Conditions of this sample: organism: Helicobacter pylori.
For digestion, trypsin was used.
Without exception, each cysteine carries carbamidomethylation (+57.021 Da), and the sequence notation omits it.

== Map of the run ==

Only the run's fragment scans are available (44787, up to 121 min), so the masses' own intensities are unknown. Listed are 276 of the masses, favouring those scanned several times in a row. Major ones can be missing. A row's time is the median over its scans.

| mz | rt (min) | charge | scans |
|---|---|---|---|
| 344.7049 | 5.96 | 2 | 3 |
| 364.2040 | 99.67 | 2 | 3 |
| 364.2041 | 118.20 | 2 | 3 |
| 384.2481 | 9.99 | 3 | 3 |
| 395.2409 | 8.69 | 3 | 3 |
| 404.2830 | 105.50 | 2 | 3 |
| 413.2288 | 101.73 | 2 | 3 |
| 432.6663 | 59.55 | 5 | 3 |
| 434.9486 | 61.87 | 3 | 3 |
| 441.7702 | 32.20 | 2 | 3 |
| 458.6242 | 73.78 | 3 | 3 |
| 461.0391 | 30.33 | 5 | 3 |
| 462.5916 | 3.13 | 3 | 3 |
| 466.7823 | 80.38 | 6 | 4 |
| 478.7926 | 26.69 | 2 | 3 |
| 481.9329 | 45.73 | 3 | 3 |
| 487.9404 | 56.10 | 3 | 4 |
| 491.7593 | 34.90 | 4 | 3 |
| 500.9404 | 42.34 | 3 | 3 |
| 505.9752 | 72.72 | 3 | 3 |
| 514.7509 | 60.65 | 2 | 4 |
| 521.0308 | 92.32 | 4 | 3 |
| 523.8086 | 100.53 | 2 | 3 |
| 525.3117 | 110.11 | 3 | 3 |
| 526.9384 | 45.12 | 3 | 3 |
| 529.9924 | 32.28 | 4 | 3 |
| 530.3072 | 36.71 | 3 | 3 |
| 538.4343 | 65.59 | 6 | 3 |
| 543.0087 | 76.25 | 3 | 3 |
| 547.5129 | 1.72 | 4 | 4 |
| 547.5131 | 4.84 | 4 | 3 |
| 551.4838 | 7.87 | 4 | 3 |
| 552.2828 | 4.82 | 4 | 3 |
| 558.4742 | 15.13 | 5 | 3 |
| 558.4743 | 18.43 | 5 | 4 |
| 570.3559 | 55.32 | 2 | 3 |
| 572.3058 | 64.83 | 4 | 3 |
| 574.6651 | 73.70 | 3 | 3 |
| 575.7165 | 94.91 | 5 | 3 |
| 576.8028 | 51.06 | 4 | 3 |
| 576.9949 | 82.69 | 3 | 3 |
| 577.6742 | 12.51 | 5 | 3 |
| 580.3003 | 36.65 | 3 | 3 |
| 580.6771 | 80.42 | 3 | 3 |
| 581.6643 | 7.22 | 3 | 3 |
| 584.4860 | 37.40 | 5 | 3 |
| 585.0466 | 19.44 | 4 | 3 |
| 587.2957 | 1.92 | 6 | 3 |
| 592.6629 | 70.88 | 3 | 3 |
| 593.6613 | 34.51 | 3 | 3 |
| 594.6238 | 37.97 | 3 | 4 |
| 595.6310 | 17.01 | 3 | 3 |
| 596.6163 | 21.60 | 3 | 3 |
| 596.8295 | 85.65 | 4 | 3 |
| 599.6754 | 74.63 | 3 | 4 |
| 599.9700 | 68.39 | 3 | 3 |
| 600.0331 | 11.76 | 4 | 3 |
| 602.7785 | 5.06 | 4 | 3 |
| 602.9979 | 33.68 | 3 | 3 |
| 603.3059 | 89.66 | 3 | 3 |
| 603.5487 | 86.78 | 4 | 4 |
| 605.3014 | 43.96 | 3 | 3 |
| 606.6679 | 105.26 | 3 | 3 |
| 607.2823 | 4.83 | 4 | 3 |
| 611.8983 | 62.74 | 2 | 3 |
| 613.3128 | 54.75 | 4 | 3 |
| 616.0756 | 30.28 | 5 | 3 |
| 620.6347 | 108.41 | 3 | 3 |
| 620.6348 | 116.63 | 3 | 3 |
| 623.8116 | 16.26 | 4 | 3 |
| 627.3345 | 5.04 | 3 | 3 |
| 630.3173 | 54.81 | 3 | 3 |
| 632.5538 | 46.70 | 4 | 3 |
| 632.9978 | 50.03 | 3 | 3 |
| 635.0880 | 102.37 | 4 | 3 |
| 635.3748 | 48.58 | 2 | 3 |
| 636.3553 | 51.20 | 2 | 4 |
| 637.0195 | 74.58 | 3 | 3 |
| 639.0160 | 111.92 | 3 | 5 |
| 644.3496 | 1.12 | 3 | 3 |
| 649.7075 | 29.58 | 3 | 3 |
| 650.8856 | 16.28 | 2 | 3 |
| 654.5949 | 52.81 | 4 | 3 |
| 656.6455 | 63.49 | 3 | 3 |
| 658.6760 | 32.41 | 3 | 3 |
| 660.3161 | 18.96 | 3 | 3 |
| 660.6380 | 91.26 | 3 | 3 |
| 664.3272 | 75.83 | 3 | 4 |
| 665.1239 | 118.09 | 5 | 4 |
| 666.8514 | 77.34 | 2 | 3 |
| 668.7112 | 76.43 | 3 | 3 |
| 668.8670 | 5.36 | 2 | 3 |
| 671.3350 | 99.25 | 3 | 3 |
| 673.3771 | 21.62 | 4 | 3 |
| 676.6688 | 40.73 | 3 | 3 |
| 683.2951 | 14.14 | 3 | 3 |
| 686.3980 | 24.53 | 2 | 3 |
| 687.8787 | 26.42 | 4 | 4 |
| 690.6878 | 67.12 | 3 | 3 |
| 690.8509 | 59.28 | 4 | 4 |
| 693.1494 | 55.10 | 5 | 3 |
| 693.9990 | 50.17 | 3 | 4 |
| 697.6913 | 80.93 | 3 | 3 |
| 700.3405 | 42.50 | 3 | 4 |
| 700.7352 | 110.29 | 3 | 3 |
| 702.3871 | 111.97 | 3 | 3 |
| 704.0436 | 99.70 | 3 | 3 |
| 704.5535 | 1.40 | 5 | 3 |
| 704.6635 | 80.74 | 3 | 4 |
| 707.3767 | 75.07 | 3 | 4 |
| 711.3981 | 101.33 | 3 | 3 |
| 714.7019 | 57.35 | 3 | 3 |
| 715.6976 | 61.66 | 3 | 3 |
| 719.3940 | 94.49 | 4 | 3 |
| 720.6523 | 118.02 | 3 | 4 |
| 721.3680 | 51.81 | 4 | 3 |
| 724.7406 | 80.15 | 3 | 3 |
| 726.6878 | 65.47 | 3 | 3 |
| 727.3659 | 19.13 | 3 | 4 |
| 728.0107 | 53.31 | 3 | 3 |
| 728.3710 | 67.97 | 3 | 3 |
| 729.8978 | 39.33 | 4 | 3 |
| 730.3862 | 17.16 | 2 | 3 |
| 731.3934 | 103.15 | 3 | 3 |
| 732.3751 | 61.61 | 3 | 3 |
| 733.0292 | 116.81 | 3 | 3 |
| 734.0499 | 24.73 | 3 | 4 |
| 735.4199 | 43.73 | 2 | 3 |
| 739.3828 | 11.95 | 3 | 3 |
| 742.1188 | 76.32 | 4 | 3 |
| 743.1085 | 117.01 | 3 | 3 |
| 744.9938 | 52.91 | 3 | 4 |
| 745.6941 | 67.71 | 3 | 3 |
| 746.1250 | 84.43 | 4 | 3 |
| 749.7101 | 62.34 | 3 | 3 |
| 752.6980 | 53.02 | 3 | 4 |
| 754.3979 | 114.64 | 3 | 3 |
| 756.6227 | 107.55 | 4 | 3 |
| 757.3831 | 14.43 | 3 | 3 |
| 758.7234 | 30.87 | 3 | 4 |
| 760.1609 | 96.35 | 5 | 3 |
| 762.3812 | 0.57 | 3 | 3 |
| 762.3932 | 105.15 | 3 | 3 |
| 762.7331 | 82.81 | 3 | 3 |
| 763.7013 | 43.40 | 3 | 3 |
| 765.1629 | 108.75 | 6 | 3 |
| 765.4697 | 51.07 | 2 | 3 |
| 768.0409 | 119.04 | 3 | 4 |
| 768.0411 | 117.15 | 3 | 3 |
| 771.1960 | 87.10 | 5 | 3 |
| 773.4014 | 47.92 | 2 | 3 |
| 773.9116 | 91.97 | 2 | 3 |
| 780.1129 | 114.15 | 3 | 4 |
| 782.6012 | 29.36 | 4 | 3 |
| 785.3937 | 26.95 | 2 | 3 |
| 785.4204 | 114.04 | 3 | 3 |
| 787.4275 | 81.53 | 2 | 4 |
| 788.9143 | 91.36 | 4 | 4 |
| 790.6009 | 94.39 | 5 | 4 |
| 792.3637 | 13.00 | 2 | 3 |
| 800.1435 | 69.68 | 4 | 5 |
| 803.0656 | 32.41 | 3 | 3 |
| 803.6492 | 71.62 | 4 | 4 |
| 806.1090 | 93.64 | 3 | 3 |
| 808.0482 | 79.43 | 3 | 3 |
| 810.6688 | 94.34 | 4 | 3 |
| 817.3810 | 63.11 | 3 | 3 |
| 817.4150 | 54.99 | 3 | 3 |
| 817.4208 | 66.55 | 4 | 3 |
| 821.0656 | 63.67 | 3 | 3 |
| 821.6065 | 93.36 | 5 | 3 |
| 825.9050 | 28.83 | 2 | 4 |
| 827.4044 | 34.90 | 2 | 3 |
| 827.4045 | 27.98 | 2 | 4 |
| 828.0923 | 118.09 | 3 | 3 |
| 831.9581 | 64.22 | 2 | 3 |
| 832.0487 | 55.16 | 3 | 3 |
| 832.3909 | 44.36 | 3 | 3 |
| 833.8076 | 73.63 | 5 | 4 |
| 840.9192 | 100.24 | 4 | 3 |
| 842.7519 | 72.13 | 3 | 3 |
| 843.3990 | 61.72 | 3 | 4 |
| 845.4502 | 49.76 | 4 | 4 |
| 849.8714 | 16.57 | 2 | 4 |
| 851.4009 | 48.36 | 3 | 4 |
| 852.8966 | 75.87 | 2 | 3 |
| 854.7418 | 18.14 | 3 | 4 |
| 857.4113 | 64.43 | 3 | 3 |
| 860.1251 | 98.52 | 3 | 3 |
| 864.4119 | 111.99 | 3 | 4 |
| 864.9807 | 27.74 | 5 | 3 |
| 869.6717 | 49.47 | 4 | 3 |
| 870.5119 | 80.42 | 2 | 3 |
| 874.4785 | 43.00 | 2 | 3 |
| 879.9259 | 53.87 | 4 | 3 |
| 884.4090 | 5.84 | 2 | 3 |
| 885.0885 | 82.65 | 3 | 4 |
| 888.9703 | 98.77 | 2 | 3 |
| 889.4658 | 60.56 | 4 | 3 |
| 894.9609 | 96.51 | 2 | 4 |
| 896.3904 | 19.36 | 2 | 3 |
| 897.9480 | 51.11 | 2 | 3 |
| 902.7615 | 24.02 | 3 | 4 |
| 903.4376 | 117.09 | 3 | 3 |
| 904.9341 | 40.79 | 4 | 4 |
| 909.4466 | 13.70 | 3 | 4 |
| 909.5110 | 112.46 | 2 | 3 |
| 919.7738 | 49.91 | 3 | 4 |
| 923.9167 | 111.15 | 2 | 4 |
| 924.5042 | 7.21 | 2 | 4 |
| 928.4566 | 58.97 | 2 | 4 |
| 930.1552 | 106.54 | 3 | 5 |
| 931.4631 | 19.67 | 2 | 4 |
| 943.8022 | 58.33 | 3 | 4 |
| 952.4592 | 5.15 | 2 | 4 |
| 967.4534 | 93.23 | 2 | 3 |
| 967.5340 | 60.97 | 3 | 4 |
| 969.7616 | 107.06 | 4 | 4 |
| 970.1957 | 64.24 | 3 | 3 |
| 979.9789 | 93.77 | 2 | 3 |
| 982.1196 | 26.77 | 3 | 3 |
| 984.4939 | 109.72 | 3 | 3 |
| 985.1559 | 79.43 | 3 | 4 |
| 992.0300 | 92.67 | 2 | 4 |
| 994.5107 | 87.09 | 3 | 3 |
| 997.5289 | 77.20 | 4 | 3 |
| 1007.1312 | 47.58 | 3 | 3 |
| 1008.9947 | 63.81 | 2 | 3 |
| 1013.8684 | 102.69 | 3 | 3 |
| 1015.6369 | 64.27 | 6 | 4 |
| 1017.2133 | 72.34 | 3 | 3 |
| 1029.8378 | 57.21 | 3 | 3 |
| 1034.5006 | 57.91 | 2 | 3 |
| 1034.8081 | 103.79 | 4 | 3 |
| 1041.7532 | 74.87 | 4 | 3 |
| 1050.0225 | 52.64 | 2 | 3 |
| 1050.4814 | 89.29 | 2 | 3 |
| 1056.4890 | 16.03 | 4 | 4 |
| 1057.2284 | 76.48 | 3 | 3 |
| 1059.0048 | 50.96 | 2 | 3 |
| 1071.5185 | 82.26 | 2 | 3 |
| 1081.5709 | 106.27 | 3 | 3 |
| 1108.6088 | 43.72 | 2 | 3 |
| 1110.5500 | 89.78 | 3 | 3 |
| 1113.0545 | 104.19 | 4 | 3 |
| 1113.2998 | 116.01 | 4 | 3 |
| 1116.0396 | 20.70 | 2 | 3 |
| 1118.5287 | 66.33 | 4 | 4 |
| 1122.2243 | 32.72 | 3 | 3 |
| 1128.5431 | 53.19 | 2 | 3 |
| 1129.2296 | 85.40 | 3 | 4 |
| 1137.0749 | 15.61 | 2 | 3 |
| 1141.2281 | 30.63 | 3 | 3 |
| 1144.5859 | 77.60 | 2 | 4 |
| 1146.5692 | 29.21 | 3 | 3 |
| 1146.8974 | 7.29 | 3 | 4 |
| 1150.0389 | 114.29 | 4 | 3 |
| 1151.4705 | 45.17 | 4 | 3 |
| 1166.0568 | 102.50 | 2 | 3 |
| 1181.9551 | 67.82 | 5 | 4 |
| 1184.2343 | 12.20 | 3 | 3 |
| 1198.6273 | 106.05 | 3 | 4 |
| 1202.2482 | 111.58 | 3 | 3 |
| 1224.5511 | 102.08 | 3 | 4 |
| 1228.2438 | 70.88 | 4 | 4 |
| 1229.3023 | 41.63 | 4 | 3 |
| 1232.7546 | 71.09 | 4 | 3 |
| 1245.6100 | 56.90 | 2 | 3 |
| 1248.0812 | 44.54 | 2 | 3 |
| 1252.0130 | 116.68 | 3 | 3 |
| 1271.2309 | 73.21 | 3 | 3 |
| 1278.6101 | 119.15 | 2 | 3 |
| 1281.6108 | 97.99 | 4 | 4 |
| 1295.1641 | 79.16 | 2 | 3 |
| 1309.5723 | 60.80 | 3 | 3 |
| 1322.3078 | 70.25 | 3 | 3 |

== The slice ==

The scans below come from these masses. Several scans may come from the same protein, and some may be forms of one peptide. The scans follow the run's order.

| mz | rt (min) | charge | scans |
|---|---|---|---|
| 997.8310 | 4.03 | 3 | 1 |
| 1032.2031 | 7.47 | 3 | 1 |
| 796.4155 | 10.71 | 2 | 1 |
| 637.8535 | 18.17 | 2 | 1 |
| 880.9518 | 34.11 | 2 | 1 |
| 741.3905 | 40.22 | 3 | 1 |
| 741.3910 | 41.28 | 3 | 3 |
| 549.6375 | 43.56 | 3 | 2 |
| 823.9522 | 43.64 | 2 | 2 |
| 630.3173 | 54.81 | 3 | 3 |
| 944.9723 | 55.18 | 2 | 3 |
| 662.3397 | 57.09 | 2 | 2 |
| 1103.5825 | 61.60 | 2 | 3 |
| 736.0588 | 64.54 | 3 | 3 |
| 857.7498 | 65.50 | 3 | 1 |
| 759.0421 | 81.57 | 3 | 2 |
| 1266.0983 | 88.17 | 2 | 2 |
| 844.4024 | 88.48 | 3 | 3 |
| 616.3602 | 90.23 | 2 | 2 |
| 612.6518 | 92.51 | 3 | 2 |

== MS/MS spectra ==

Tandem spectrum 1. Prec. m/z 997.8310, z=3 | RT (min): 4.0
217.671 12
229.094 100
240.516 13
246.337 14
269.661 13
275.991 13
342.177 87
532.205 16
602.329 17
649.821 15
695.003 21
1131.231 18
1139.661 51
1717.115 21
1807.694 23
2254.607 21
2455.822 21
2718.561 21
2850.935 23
Fragment matches:
y5: 602.329
y10: 1139.661
b2: 229.094
b3: 342.177
Match: NNLCPTLTANMGTGGHNVPLVLDEQGIR
Confidence: uncertain, 60%
Protein: DNA (cytosine-5-)-methyltransferase (HG562_02000, A0AAE7PII2), if the peptide is right

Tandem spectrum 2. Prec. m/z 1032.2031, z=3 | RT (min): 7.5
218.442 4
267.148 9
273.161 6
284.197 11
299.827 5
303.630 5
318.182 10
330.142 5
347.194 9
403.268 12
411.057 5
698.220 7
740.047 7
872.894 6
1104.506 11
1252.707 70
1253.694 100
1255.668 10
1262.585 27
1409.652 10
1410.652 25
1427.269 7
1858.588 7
Fragment matches: no assignments
Match: unidentified

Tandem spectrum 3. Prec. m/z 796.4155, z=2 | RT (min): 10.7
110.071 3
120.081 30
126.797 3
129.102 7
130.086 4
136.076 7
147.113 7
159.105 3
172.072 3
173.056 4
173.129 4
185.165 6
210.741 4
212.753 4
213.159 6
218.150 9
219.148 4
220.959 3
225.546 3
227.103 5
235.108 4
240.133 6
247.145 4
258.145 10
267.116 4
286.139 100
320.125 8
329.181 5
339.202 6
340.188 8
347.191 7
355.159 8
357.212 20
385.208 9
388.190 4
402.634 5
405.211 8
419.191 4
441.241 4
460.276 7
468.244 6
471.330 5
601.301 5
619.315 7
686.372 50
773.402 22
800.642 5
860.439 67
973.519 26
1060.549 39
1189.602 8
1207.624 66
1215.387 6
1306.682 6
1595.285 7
Fragment matches:
y1: 147.113
y2: 218.150
y3: 347.191
y4: 460.276
y6: 686.372
y7: 773.402
y8: 860.439
y9: 973.519
y10: 1060.549
y11: 1207.624
y12: 1306.682
b2: 173.056
b3: 286.139
b4: 385.208
b6: 619.315
y1-H2O: 129.102
y1-NH3: 130.086
y3-H2O: 329.181
y11-H2O: 1189.602
b6-H2O: 601.301
a3: 258.145
a4: 357.212
int(LV-CO): 185.165
int(LV): 213.159
int(VF-CO): 219.148
int(PE): 227.103
int(FS): 235.108
int(VF): 247.145
int(PEL): 340.188
immonium F: 120.081
Match: GDLVFSISSPELEAK
Confidence: secure, 99%
Protein: 36 kDa antigen (HP_1488, P94851) (or a close relative)

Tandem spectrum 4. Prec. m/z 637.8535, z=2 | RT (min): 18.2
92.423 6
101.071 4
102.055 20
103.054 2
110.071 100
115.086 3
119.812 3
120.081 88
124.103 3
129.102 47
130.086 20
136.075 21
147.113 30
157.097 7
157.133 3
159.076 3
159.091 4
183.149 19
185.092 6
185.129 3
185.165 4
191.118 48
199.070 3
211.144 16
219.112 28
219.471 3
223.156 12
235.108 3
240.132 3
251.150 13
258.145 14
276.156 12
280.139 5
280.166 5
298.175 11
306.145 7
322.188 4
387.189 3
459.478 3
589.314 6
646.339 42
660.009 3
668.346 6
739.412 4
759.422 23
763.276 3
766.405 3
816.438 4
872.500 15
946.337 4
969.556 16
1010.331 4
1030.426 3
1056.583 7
Fragment matches:
y1: 147.113
y2: 276.156
y5: 589.314
y6: 646.339
y7: 759.422
y8: 872.500
y9: 969.556
y10: 1056.583
b2: 219.112
b3: 306.145
y1-H2O: 129.102
y1-NH3: 130.086
y2-H2O: 258.145
y3-H2O: 387.189
b8-H2O: 739.412
a2: 191.118
int(SP-CO): 157.097
int(AL-CO): 157.133
int(PL-CO): 183.149
int(SP): 185.092
int(AL): 185.129
int(PL): 211.144
int(FS): 235.108
int(SPL-H2O): 280.166
int(SPL): 298.175
immonium E: 102.055
immonium F: 120.081
Match: AFSPLLGALEEK
Confidence: secure, 99%
Protein: DNA repair protein RecN (recN, O25943)

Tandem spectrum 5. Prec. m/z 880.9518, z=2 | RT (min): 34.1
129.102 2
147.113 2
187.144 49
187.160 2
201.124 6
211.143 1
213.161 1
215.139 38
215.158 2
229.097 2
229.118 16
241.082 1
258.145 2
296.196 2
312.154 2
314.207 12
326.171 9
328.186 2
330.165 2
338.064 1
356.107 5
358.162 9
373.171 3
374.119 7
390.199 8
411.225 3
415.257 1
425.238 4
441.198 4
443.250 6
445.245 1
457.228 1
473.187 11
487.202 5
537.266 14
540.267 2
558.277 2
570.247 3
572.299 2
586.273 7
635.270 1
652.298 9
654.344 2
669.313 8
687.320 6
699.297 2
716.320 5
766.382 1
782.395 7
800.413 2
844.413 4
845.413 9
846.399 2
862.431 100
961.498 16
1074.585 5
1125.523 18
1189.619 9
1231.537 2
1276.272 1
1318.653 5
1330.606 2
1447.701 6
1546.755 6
Fragment matches:
y1: 147.113
y3: 390.199
y4: 537.266
y5: 652.298
y7: 862.431
y8: 961.498
y9: 1074.585
y10: 1189.619
y11: 1318.653
y12: 1447.701
y13: 1546.755
b2: 215.139
b3: 314.207
b4: 443.250
b5: 572.299
b6: 687.320
b7: 800.413
y1-H2O: 129.102
y2-H2O: 258.145
y3-NH3: 373.171
y5-NH3: 635.270
y7-H2O: 844.413
y7-NH3: 845.413
b3-H2O: 296.196
b4-H2O: 425.238
b6-H2O: 669.313
b7-H2O: 782.395
a2: 187.144
a4: 415.257
int(VE-CO): 201.124
int(PL): 211.143
int(IV): 213.161
int(VE): 229.118
int(PLD): 326.171
int(DLV): 328.186
int(EED-H2O): 356.107
int(VEE): 358.162
int(EED): 374.119
int(EDLV): 457.228
int(VEED): 473.187
int(EEDL): 487.202
int(PLDFNE): 716.320
Match: TIVEEDLVPLDFNEK
Confidence: secure, 99%
Protein: ABC transporter ATP-binding protein (EC547_05675, A0AB37UYU9)

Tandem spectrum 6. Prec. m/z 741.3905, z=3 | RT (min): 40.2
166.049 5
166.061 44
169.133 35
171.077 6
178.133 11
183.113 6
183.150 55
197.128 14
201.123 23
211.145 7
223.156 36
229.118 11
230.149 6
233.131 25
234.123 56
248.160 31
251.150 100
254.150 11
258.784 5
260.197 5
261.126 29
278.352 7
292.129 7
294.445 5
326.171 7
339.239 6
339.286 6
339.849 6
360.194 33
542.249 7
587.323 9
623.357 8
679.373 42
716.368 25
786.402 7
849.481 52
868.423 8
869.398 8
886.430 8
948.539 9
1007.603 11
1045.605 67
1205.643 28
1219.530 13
Fragment matches:
y2: 260.197
y7: 679.373
y9: 849.481
y10: 948.539
y11: 1045.605
y12: 1205.643
b2: 261.126
b3: 360.194
b6: 587.323
b7: 716.368
y4-NH3(2+): 201.123
b2-CH4SO: 197.128
b9-H2O: 886.430
a2: 233.131
int(PVG): 254.150
Match: M[Oxidation]LVVGAESTICPVGIGGFASIK
Confidence: probable, 90%
Protein: 3-oxoacyl-[acyl-carrier-protein] synthase 2 (AM496_03535, A0ABD4B6A9)

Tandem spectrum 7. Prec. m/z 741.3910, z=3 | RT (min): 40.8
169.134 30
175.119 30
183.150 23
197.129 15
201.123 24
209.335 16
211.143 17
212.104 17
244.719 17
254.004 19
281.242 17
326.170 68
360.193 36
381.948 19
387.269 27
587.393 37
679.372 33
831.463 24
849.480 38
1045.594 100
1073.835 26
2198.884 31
Same precursor as scan 6. Recurring here: scan 6's b3, y7, y9 and y11.
Fragment matches:
y7: 679.372
y9: 849.480
y11: 1045.594
b3: 360.193
y4-NH3(2+): 201.123
y9-H2O: 831.463
b2-CH4SO: 197.129
Match: M[Oxidation]LVVGAESTICPVGIGGFASIK
Confidence: uncertain, 60%
Protein: 3-oxoacyl-[acyl-carrier-protein] synthase 2 (AM496_03535, A0ABD4B6A9), if the peptide is right

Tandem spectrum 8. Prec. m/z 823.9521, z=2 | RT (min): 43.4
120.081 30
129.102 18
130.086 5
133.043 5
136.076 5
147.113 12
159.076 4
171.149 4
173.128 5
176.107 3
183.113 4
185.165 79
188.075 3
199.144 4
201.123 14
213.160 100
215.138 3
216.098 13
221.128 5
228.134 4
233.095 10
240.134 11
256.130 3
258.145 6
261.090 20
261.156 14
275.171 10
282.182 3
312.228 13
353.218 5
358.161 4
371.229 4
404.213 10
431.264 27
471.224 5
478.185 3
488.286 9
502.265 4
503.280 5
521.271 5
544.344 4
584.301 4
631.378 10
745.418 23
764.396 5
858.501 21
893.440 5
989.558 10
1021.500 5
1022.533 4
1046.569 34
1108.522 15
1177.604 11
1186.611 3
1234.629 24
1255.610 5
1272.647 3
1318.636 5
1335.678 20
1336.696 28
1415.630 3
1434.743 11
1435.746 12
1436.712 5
Fragment matches:
y1: 147.113
y2: 261.156
y4: 431.264
y5: 544.344
y6: 631.378
y7: 745.418
y8: 858.501
y10: 1046.569
y11: 1177.604
y12: 1234.629
y13: 1335.678
y14: 1434.743
b2: 213.160
b3: 312.228
y1-H2O: 129.102
y1-NH3: 130.086
a2: 185.165
int(TG): 159.076
int(VV-CO): 171.149
int(VT-CO): 173.128
int(VT-H2O): 183.113
int(VV): 199.144
int(VT): 201.123
int(IN): 228.134
int(VTG-H2O): 240.134
int(VTG): 258.145
int(SLGL): 371.229
y13 isotope: 1336.696
y14 isotope: 1435.746
Match: IVVTGMGMINSLGLNK
Confidence: secure, 99%
Protein: 3-oxoacyl-[acyl-carrier-protein] synthase 2 (AM496_03535, A0ABD4B6A9)

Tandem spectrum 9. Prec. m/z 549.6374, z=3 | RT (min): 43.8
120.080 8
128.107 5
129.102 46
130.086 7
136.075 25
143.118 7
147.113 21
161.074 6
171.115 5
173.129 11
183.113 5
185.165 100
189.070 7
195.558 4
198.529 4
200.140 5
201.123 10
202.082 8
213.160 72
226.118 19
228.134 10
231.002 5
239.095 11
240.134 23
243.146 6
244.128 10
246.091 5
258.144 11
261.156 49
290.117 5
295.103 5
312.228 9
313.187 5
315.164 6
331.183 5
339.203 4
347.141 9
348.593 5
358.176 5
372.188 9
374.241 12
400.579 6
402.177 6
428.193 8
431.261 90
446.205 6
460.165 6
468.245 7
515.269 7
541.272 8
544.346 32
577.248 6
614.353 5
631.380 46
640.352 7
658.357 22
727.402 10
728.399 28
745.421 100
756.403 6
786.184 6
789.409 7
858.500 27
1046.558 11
Same neutral mass as scan 8, in a different charge state and at about the same time. Recurring here: that scan's y1, y2, y4, y5, y6, y7, y8 and y10.
Fragment matches:
y1: 147.113
y2: 261.156
y3: 374.241
y4: 431.261
y5: 544.346
y6: 631.380
y7: 745.421
y8: 858.500
y10: 1046.558
b2: 213.160
b3: 312.228
b7: 658.357
b8: 789.409
y1-H2O: 129.102
y1-NH3: 130.086
y2-H2O: 243.146
y2-NH3: 244.128
y6-NH3: 614.353
y7-H2O: 727.402
y7-NH3: 728.399
y10-NH3(2+): 515.269
b7-H2O: 640.352
a2: 185.165
int(LG-CO): 143.118
int(GM-CO): 161.074
int(LG): 171.115
int(VT-CO): 173.129
int(VT-H2O): 183.113
int(GM): 189.070
int(IN-CO): 200.140
int(VT): 201.123
int(NS): 202.082
int(IN): 228.134
int(VTG-H2O): 240.134
int(GMG): 246.091
int(VTG): 258.144
int(TGM): 290.117
int(INS): 315.164
int(TGMG): 347.141
int(NSLG): 372.188
int(MINS): 446.205
Match: IVVTGMGMINSLGLNK
Confidence: secure, 99%
Protein: 3-oxoacyl-[acyl-carrier-protein] synthase 2 (AM496_03535, A0ABD4B6A9)

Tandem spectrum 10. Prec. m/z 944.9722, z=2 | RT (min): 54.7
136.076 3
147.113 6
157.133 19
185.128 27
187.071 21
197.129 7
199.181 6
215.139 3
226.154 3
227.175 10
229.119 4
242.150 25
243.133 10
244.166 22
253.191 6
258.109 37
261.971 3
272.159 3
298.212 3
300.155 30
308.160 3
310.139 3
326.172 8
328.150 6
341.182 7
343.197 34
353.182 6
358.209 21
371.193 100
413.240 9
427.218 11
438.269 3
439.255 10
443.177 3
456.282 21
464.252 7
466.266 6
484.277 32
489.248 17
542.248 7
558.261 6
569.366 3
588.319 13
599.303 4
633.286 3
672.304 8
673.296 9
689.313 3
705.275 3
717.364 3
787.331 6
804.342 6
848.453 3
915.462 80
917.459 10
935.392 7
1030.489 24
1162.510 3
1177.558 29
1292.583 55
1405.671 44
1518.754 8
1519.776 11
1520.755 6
Fragment matches:
y1: 147.113
y2: 244.166
y3: 358.209
y4: 489.248
y5: 588.319
y6: 717.364
y8(2+): 464.252
y12: 1405.671
y13: 1518.754
b2: 185.128
b3: 242.150
b4: 371.193
b5: 484.277
y2-H2O: 226.154
y3-NH3: 341.182
b4-H2O: 353.182
b5-H2O: 466.266
a2: 157.133
a4: 343.197
a5: 456.282
int(AGE): 258.109
int(GEI): 300.155
int(DPI): 326.172
int(PIEV): 439.255
y13 isotope: 1519.776
y13 2nd isotope: 1520.755
Match: IAGEITDFDPIEVMNPK
Confidence: secure, 99%
Protein: a variant or close relative of 3-oxoacyl-[acyl-carrier-protein] synthase 2 (AM496_03535, A0ABD4B6A9)

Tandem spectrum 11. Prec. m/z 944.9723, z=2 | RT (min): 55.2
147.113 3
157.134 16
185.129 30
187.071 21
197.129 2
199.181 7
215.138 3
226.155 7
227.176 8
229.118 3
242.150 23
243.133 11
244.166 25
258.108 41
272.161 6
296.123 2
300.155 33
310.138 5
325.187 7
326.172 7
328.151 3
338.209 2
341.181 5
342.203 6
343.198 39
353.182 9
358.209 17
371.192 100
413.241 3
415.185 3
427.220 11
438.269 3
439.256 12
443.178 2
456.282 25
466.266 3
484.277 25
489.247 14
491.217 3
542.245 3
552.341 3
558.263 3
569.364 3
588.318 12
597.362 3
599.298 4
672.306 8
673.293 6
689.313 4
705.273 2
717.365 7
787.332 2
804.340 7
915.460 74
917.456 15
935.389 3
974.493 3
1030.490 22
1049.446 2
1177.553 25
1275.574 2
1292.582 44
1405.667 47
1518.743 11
The same precursor as scan 10. Recurring here: that scan's y1, y2, y3, y4, y5, y6, y12 and y13.
Fragment matches:
y1: 147.113
y2: 244.166
y3: 358.209
y4: 489.247
y5: 588.318
y6: 717.365
y12: 1405.667
y13: 1518.743
b2: 185.129
b3: 242.150
b4: 371.192
b5: 484.277
y2-H2O: 226.155
y3-NH3: 341.181
b4-H2O: 353.182
b5-H2O: 466.266
a2: 157.134
a4: 343.198
a5: 456.282
int(GE): 187.071
int(IT-H2O): 197.129
int(IT): 215.138
int(EV): 229.118
int(EI): 243.133
int(AGE): 258.108
int(GEI): 300.155
int(DPI): 326.172
int(IEV): 342.203
int(PIEV): 439.256
Match: IAGEITDFDPIEVMNPK
Confidence: secure, 99%
Protein: a variant or close relative of 3-oxoacyl-[acyl-carrier-protein] synthase 2 (AM496_03535, A0ABD4B6A9)

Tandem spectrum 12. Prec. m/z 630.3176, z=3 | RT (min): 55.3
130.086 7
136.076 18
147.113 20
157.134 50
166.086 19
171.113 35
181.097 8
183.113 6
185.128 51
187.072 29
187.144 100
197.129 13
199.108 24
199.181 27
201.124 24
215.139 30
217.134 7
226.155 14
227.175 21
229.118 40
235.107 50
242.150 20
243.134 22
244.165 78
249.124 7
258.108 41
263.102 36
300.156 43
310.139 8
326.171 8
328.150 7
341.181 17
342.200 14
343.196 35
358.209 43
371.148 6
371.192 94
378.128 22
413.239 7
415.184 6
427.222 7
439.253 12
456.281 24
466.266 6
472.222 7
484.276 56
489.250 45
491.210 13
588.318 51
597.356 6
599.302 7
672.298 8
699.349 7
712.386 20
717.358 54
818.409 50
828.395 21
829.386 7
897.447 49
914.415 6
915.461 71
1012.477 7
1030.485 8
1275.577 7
The same neutral mass as scan 11, at another charge and at about the same time. The peaks in common include that scan's b4, b5, y1, y2, y3, y4, y5 and y6.
Fragment matches:
y1: 147.113
y2: 244.165
y3: 358.209
y4: 489.250
y5: 588.318
y6: 717.358
b2: 185.128
b3: 242.150
b4: 371.192
b5: 484.276
y1-NH3: 130.086
y2-H2O: 226.155
y3-NH3: 341.181
y4-NH3: 472.222
y6-H2O: 699.349
b5-H2O: 466.266
a2: 157.134
a4: 343.196
a5: 456.281
int(AGE): 258.108
int(GEI): 300.156
int(DPI): 326.171
int(IEV): 342.200
int(DFD): 378.128
int(PIEV): 439.253
Match: IAGEITDFDPIEVMNPK
Confidence: secure, 99%
Protein: a variant or close relative of 3-oxoacyl-[acyl-carrier-protein] synthase 2 (AM496_03535, A0ABD4B6A9)

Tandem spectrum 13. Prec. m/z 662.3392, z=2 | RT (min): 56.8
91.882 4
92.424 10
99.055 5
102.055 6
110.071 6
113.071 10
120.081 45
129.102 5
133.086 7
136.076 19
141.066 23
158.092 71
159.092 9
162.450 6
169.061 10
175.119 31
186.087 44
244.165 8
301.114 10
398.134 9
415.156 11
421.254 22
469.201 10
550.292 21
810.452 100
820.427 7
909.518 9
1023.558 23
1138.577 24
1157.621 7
Fragment matches:
y1: 175.119
y3: 421.254
y4: 550.292
y6: 810.452
y7: 909.518
y8: 1023.558
y9: 1138.577
b2: 186.087
b3: 301.114
b4: 415.156
b2-NH3: 169.061
b4-NH3: 398.134
a2: 158.092
immonium E: 102.055
immonium F: 120.081
Match: NADNVFLEFVR
Confidence: secure, 99%
Protein: Cytosine-specific methyltransferase (F7209_07840, A0ABD6HX87)

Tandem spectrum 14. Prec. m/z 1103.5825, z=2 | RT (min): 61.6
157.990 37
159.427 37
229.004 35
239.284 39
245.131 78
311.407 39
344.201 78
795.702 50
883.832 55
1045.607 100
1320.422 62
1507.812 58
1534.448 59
Relative to scan 6, the neutral mass is about 16.00 Da lighter. Shared peaks include scan 6's y11. Shifted by that mass: scan 6's b2 to 245.131, b3 to 344.201.
Fragment matches:
y11: 1045.607
b2: 245.131
b3: 344.201
Match: MLVVGAESTICPVGIGGFASIK
Confidence: uncertain, 60%
Protein: 3-oxoacyl-[acyl-carrier-protein] synthase 2 (AM496_03535, A0ABD4B6A9), if the peptide is right

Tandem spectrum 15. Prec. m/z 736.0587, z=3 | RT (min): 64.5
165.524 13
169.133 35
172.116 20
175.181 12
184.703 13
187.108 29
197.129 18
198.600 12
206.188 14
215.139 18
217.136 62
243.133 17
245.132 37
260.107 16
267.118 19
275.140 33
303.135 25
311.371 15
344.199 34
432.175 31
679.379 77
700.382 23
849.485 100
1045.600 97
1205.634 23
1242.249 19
Against scan 6, this peptide measures about 16.00 Da lighter. Recurring here: that scan's y7, y9, y11 and y12. Moved by the same mass: scan 6's b2 to 245.132, b3 to 344.199.
Fragment matches:
y7: 679.379
y9: 849.485
y11: 1045.600
y12: 1205.634
b2: 245.132
b3: 344.199
a2: 217.136
int(PV-CO): 169.133
int(PV): 197.129
int(TI): 215.139
Match: MLVVGAESTICPVGIGGFASIK
Confidence: probable, 90%
Protein: 3-oxoacyl-[acyl-carrier-protein] synthase 2 (AM496_03535, A0ABD4B6A9)

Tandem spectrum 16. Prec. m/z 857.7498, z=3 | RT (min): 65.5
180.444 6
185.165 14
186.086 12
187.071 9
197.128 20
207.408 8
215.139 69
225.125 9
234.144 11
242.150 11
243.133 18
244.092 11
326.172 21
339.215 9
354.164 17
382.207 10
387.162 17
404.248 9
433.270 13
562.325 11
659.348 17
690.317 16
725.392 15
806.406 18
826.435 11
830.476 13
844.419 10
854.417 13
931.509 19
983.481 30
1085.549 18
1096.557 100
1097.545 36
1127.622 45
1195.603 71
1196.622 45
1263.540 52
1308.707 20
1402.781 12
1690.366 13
Fragment matches:
y4: 433.270
y5: 562.325
y6: 725.392
y7: 854.417
y8: 983.481
y9: 1096.557
y10: 1195.603
y11: 1308.707
b3: 387.162
b6: 690.317
b13: 1263.540
int(GAG): 186.086
int(GE): 187.071
int(LE-CO): 215.139
int(LE-H2O): 225.125
int(GAL): 242.150
int(LE): 243.133
int(GEG): 244.092
y9 isotope: 1097.545
y10 isotope: 1196.622
Match: DRN[Deamidated]GFVMGEGAGALVLEEYESAKK
Confidence: probable, 85%
Protein: 3-oxoacyl-[acyl-carrier-protein] synthase 2 (AM496_03535, A0ABD4B6A9)

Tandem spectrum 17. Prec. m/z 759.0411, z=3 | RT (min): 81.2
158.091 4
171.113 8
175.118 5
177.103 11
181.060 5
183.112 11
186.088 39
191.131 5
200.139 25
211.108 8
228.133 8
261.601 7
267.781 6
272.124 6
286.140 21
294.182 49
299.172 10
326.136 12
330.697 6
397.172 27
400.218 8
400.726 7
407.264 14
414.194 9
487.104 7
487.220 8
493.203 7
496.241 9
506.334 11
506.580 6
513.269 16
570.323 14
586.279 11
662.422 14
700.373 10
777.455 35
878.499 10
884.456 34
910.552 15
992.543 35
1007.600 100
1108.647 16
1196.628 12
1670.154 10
Fragment matches:
y2: 294.182
y3: 407.264
y4: 506.334
y6: 662.422
y7: 777.455
y8: 878.499
y10: 992.543
y11(2+): 570.323
y12: 1196.628
b2: 228.133
b4: 414.194
b5: 513.269
b2-NH3: 211.108
b3-NH3: 326.136
b4-NH3: 397.172
b5-NH3: 496.241
a2: 200.139
int(AV): 171.113
int(N[Deamidated]GV): 272.124
int(VDA): 286.140
Match: QVDAVMSNSFGFGGTN[Deamidated]GVVIFK
Confidence: secure, 99%
Protein: 3-oxoacyl-[acyl-carrier-protein] synthase 2 (AM496_03535, A0ABD4B6A9)

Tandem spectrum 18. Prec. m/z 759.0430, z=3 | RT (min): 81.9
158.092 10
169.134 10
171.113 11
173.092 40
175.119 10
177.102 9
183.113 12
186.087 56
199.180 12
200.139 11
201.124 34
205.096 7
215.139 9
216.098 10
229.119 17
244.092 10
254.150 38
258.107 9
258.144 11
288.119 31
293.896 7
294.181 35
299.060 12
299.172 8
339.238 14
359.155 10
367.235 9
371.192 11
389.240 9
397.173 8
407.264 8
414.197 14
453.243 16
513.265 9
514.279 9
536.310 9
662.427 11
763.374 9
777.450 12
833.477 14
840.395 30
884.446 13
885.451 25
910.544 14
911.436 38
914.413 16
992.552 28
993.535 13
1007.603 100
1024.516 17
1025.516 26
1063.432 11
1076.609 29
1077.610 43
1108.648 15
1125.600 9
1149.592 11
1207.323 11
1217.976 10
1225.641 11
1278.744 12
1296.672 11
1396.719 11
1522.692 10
Same precursor as scan 17. Recurring here: that scan's b4, b5, y2, y3, y6, y7 and y10.
Fragment matches:
y2: 294.181
y3: 407.264
y6: 662.427
y7: 777.450
y7(2+): 389.240
y10: 992.552
y20(2+): 1024.516
b4: 414.197
b5: 513.265
b4-NH3: 397.173
b9-H2O: 914.413
a2: 200.139
Match: QVDAVMSNSFGFGGTN[Deamidated]GVVIFK
Confidence: probable, 90%
Protein: 3-oxoacyl-[acyl-carrier-protein] synthase 2 (AM496_03535, A0ABD4B6A9)

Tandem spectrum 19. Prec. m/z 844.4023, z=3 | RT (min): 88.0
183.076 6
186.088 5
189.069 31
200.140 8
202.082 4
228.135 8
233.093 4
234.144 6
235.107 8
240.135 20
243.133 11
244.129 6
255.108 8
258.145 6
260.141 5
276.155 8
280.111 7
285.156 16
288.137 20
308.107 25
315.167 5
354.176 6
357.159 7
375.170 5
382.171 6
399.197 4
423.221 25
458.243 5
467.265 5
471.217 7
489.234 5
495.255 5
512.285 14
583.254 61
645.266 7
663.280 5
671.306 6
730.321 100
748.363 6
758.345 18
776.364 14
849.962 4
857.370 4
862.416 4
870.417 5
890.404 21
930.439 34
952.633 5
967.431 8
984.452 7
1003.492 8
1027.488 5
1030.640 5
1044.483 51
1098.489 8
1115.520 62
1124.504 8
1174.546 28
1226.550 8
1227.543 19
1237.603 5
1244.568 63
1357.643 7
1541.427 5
Fragment matches:
y2: 276.155
y3: 423.221
y4: 583.254
y5: 730.321
y7: 930.439
y8: 1044.483
y9: 1115.520
y10: 1244.568
y11: 1357.643
b2: 189.069
b3: 288.137
b4: 375.170
b8: 663.280
b9: 776.364
b11: 890.404
b12: 1003.492
b14: 1174.546
y2-H2O: 258.145
y9-NH3: 1098.489
y10-H2O: 1226.550
y10-NH3: 1227.543
b4-H2O: 357.159
b8-H2O: 645.266
b9-H2O: 758.345
a3: 260.141
a9: 748.363
a11: 862.416
int(AN): 186.088
int(NI-CO): 200.140
int(NS): 202.082
int(NI): 228.135
int(IE): 243.133
int(GVS): 244.129
int(FC-CO): 280.111
int(LGN): 285.156
int(FC): 308.107
int(NSI): 315.167
Match: MGVSSGSGIGGLGNIEANSIFCFEK
Confidence: secure, 99%
Protein: 3-oxoacyl-[acyl-carrier-protein] synthase 2 (AM496_03535, A0ABD4B6A9)

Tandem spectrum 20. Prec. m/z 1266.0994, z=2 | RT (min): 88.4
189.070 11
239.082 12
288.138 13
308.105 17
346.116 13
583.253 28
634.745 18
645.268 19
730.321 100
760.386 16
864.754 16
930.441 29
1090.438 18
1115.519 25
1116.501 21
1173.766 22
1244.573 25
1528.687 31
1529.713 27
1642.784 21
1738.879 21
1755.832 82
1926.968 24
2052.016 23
Same neutral mass as scan 19, at another charge and at about the same time. The peaks in common include scan 19's b2, b3, y4, y5, y7, y9 and y10.
Fragment matches:
y4: 583.253
y5: 730.321
y7: 930.441
y9: 1115.519
y10: 1244.573
y13: 1528.687
y16: 1755.832
b2: 189.070
b3: 288.138
b8-H2O: 645.268
int(FC): 308.105
y13 isotope: 1529.713
Match: MGVSSGSGIGGLGNIEANSIFCFEK
Confidence: probable, 90%
Protein: 3-oxoacyl-[acyl-carrier-protein] synthase 2 (AM496_03535, A0ABD4B6A9)

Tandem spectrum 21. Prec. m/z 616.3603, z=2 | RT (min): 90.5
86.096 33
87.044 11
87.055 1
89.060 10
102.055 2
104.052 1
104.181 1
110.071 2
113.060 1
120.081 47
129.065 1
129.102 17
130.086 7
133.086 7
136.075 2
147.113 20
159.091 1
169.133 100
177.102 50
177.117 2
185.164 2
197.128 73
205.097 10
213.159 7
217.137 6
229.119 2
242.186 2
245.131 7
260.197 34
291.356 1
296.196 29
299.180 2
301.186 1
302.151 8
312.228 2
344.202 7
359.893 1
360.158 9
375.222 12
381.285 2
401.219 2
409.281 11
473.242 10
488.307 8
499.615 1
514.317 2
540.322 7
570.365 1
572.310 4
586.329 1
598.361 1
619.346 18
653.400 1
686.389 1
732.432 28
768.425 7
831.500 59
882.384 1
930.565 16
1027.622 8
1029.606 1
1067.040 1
Fragment matches:
y1: 147.113
y2: 260.197
y3: 375.222
y4: 488.307
y5: 619.346
y6: 732.432
y7: 831.500
y8: 930.565
y9: 1027.622
y9(2+): 514.317
b2: 205.097
b3: 302.151
b4: 401.219
y1-H2O: 129.102
y1-NH3: 130.086
y2-H2O: 242.186
a2: 177.102
int(PV-CO): 169.133
int(VL-CO): 185.164
int(PV): 197.128
int(VL): 213.159
int(FP-CO): 217.137
int(ID): 229.119
int(FP): 245.131
int(PVV): 296.196
int(VVL): 312.228
int(FPV): 344.202
int(MID): 360.158
int(PVVL): 409.281
int(LMID): 473.242
int(PVVLM): 540.322
int(PVVLMI): 653.400
immonium L/I: 86.096
immonium M: 104.052
immonium F: 120.081
Match: GFPVVLMIDLK
Confidence: secure, 99%
Protein: 36 kDa antigen (HP_1488, P94851) (or a close relative)

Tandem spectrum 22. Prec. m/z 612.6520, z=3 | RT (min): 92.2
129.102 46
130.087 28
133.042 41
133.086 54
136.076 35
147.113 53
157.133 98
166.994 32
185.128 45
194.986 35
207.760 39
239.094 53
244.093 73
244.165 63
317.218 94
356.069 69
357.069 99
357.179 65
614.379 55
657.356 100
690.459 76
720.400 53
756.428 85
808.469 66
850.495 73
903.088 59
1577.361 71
Fragment matches:
y1: 147.113
y3: 317.218
y6: 690.459
y7: 850.495
b2: 185.128
y1-H2O: 129.102
y1-NH3: 130.087
a2: 157.133
immonium C(cam): 133.042
Match: ALQAECIEACFLIGLK
Confidence: uncertain, 45%
Other possibilities: ALQAECLEACFLIGLK, uncertain, 45%
I/L variants: identical fragment masses.
Protein: Adenine phosphoribosyltransferase (apt, O25296)

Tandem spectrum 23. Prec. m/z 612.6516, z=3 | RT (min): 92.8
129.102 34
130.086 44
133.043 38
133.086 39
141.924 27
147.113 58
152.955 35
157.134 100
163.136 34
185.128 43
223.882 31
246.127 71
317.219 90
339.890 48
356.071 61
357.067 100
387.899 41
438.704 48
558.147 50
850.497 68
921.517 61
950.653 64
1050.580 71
Fragment matches:
y1: 147.113
y3: 317.219
y7: 850.497
y8: 921.517
y9: 1050.580
b2: 185.128
y1-H2O: 129.102
y1-NH3: 130.086
a2: 157.134
immonium C(cam): 133.043
Match: ALQAECIEACFLIGLK
Confidence: uncertain, 45%
Other possibilities: ALQAECLEACFLIGLK, uncertain, 45%
I/L variants: identical fragment masses.
Protein: Adenine phosphoribosyltransferase (apt, O25296)

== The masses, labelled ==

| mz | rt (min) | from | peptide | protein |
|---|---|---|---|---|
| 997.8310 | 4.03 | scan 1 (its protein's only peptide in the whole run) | NNLCPTLTANMGTGGHNVPLVLDEQGIR (uncertain) | DNA (cytosine-5-)-methyltransferase (A0AAE7PII2), if the peptide is right (rests on one peptide) |
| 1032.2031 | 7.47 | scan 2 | unlabelled | - |
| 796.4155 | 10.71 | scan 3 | GDLVFSISSPELEAK | HP_1488 (or a close relative) |
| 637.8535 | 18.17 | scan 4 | AFSPLLGALEEK | recN |
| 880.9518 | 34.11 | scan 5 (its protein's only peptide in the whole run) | TIVEEDLVPLDFNEK | ABC transporter ATP-binding protein (A0AB37UYU9) (rests on one peptide) |
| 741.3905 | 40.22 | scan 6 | M[Oxidation]LVVGAESTICPVGIGGFASIK | 3-oxoacyl-[acyl-carrier-protein] synthase 2 (A0ABD4B6A9) |
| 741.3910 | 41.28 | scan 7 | M[Oxidation]LVVGAESTICPVGIGGFASIK (uncertain) | 3-oxoacyl-[acyl-carrier-protein] synthase 2 (A0ABD4B6A9), if the peptide is right |
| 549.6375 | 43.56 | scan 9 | IVVTGMGMINSLGLNK | 3-oxoacyl-[acyl-carrier-protein] synthase 2 (A0ABD4B6A9) |
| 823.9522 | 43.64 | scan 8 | IVVTGMGMINSLGLNK | 3-oxoacyl-[acyl-carrier-protein] synthase 2 (A0ABD4B6A9) |
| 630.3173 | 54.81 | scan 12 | IAGEITDFDPIEVMNPK | a variant or close relative of 3-oxoacyl-[acyl-carrier-protein] synthase 2 (A0ABD4B6A9) |
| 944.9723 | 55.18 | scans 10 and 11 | IAGEITDFDPIEVMNPK | a variant or close relative of 3-oxoacyl-[acyl-carrier-protein] synthase 2 (A0ABD4B6A9) |
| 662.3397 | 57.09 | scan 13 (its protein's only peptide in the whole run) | NADNVFLEFVR | Cytosine-specific methyltransferase (A0ABD6HX87) (rests on one peptide) |
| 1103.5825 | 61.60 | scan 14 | MLVVGAESTICPVGIGGFASIK (uncertain) | 3-oxoacyl-[acyl-carrier-protein] synthase 2 (A0ABD4B6A9), if the peptide is right |
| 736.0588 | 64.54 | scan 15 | MLVVGAESTICPVGIGGFASIK | 3-oxoacyl-[acyl-carrier-protein] synthase 2 (A0ABD4B6A9) |
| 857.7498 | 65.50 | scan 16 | DRN[Deamidated]GFVMGEGAGALVLEEYESAKK | 3-oxoacyl-[acyl-carrier-protein] synthase 2 (A0ABD4B6A9) |
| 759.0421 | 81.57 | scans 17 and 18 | QVDAVMSNSFGFGGTN[Deamidated]GVVIFK | 3-oxoacyl-[acyl-carrier-protein] synthase 2 (A0ABD4B6A9) |
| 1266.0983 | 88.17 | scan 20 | MGVSSGSGIGGLGNIEANSIFCFEK | 3-oxoacyl-[acyl-carrier-protein] synthase 2 (A0ABD4B6A9) |
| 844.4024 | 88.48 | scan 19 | MGVSSGSGIGGLGNIEANSIFCFEK | 3-oxoacyl-[acyl-carrier-protein] synthase 2 (A0ABD4B6A9) |
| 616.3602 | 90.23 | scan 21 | GFPVVLMIDLK | HP_1488 (or a close relative) |
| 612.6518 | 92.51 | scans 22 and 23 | ALQAECIEACFLIGLK (I or L uncertain) | apt |

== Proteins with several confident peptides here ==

- Scans 3 and 21: 2 peptides of 36 kDa antigen (HP_1488, P94851). These scans cover residues 71-85 and 231-241 of its 329 residues. Each could also come from a close relative.
- Scans 6, 8, 9, 10, 11, 12, 15, 16, 17, 18, 19 and 20: 6 peptides of 3-oxoacyl-[acyl-carrier-protein] synthase 2 (AM496_03535, A0ABD4B6A9) or of its close relatives. Scans 7 and 14 may belong here too.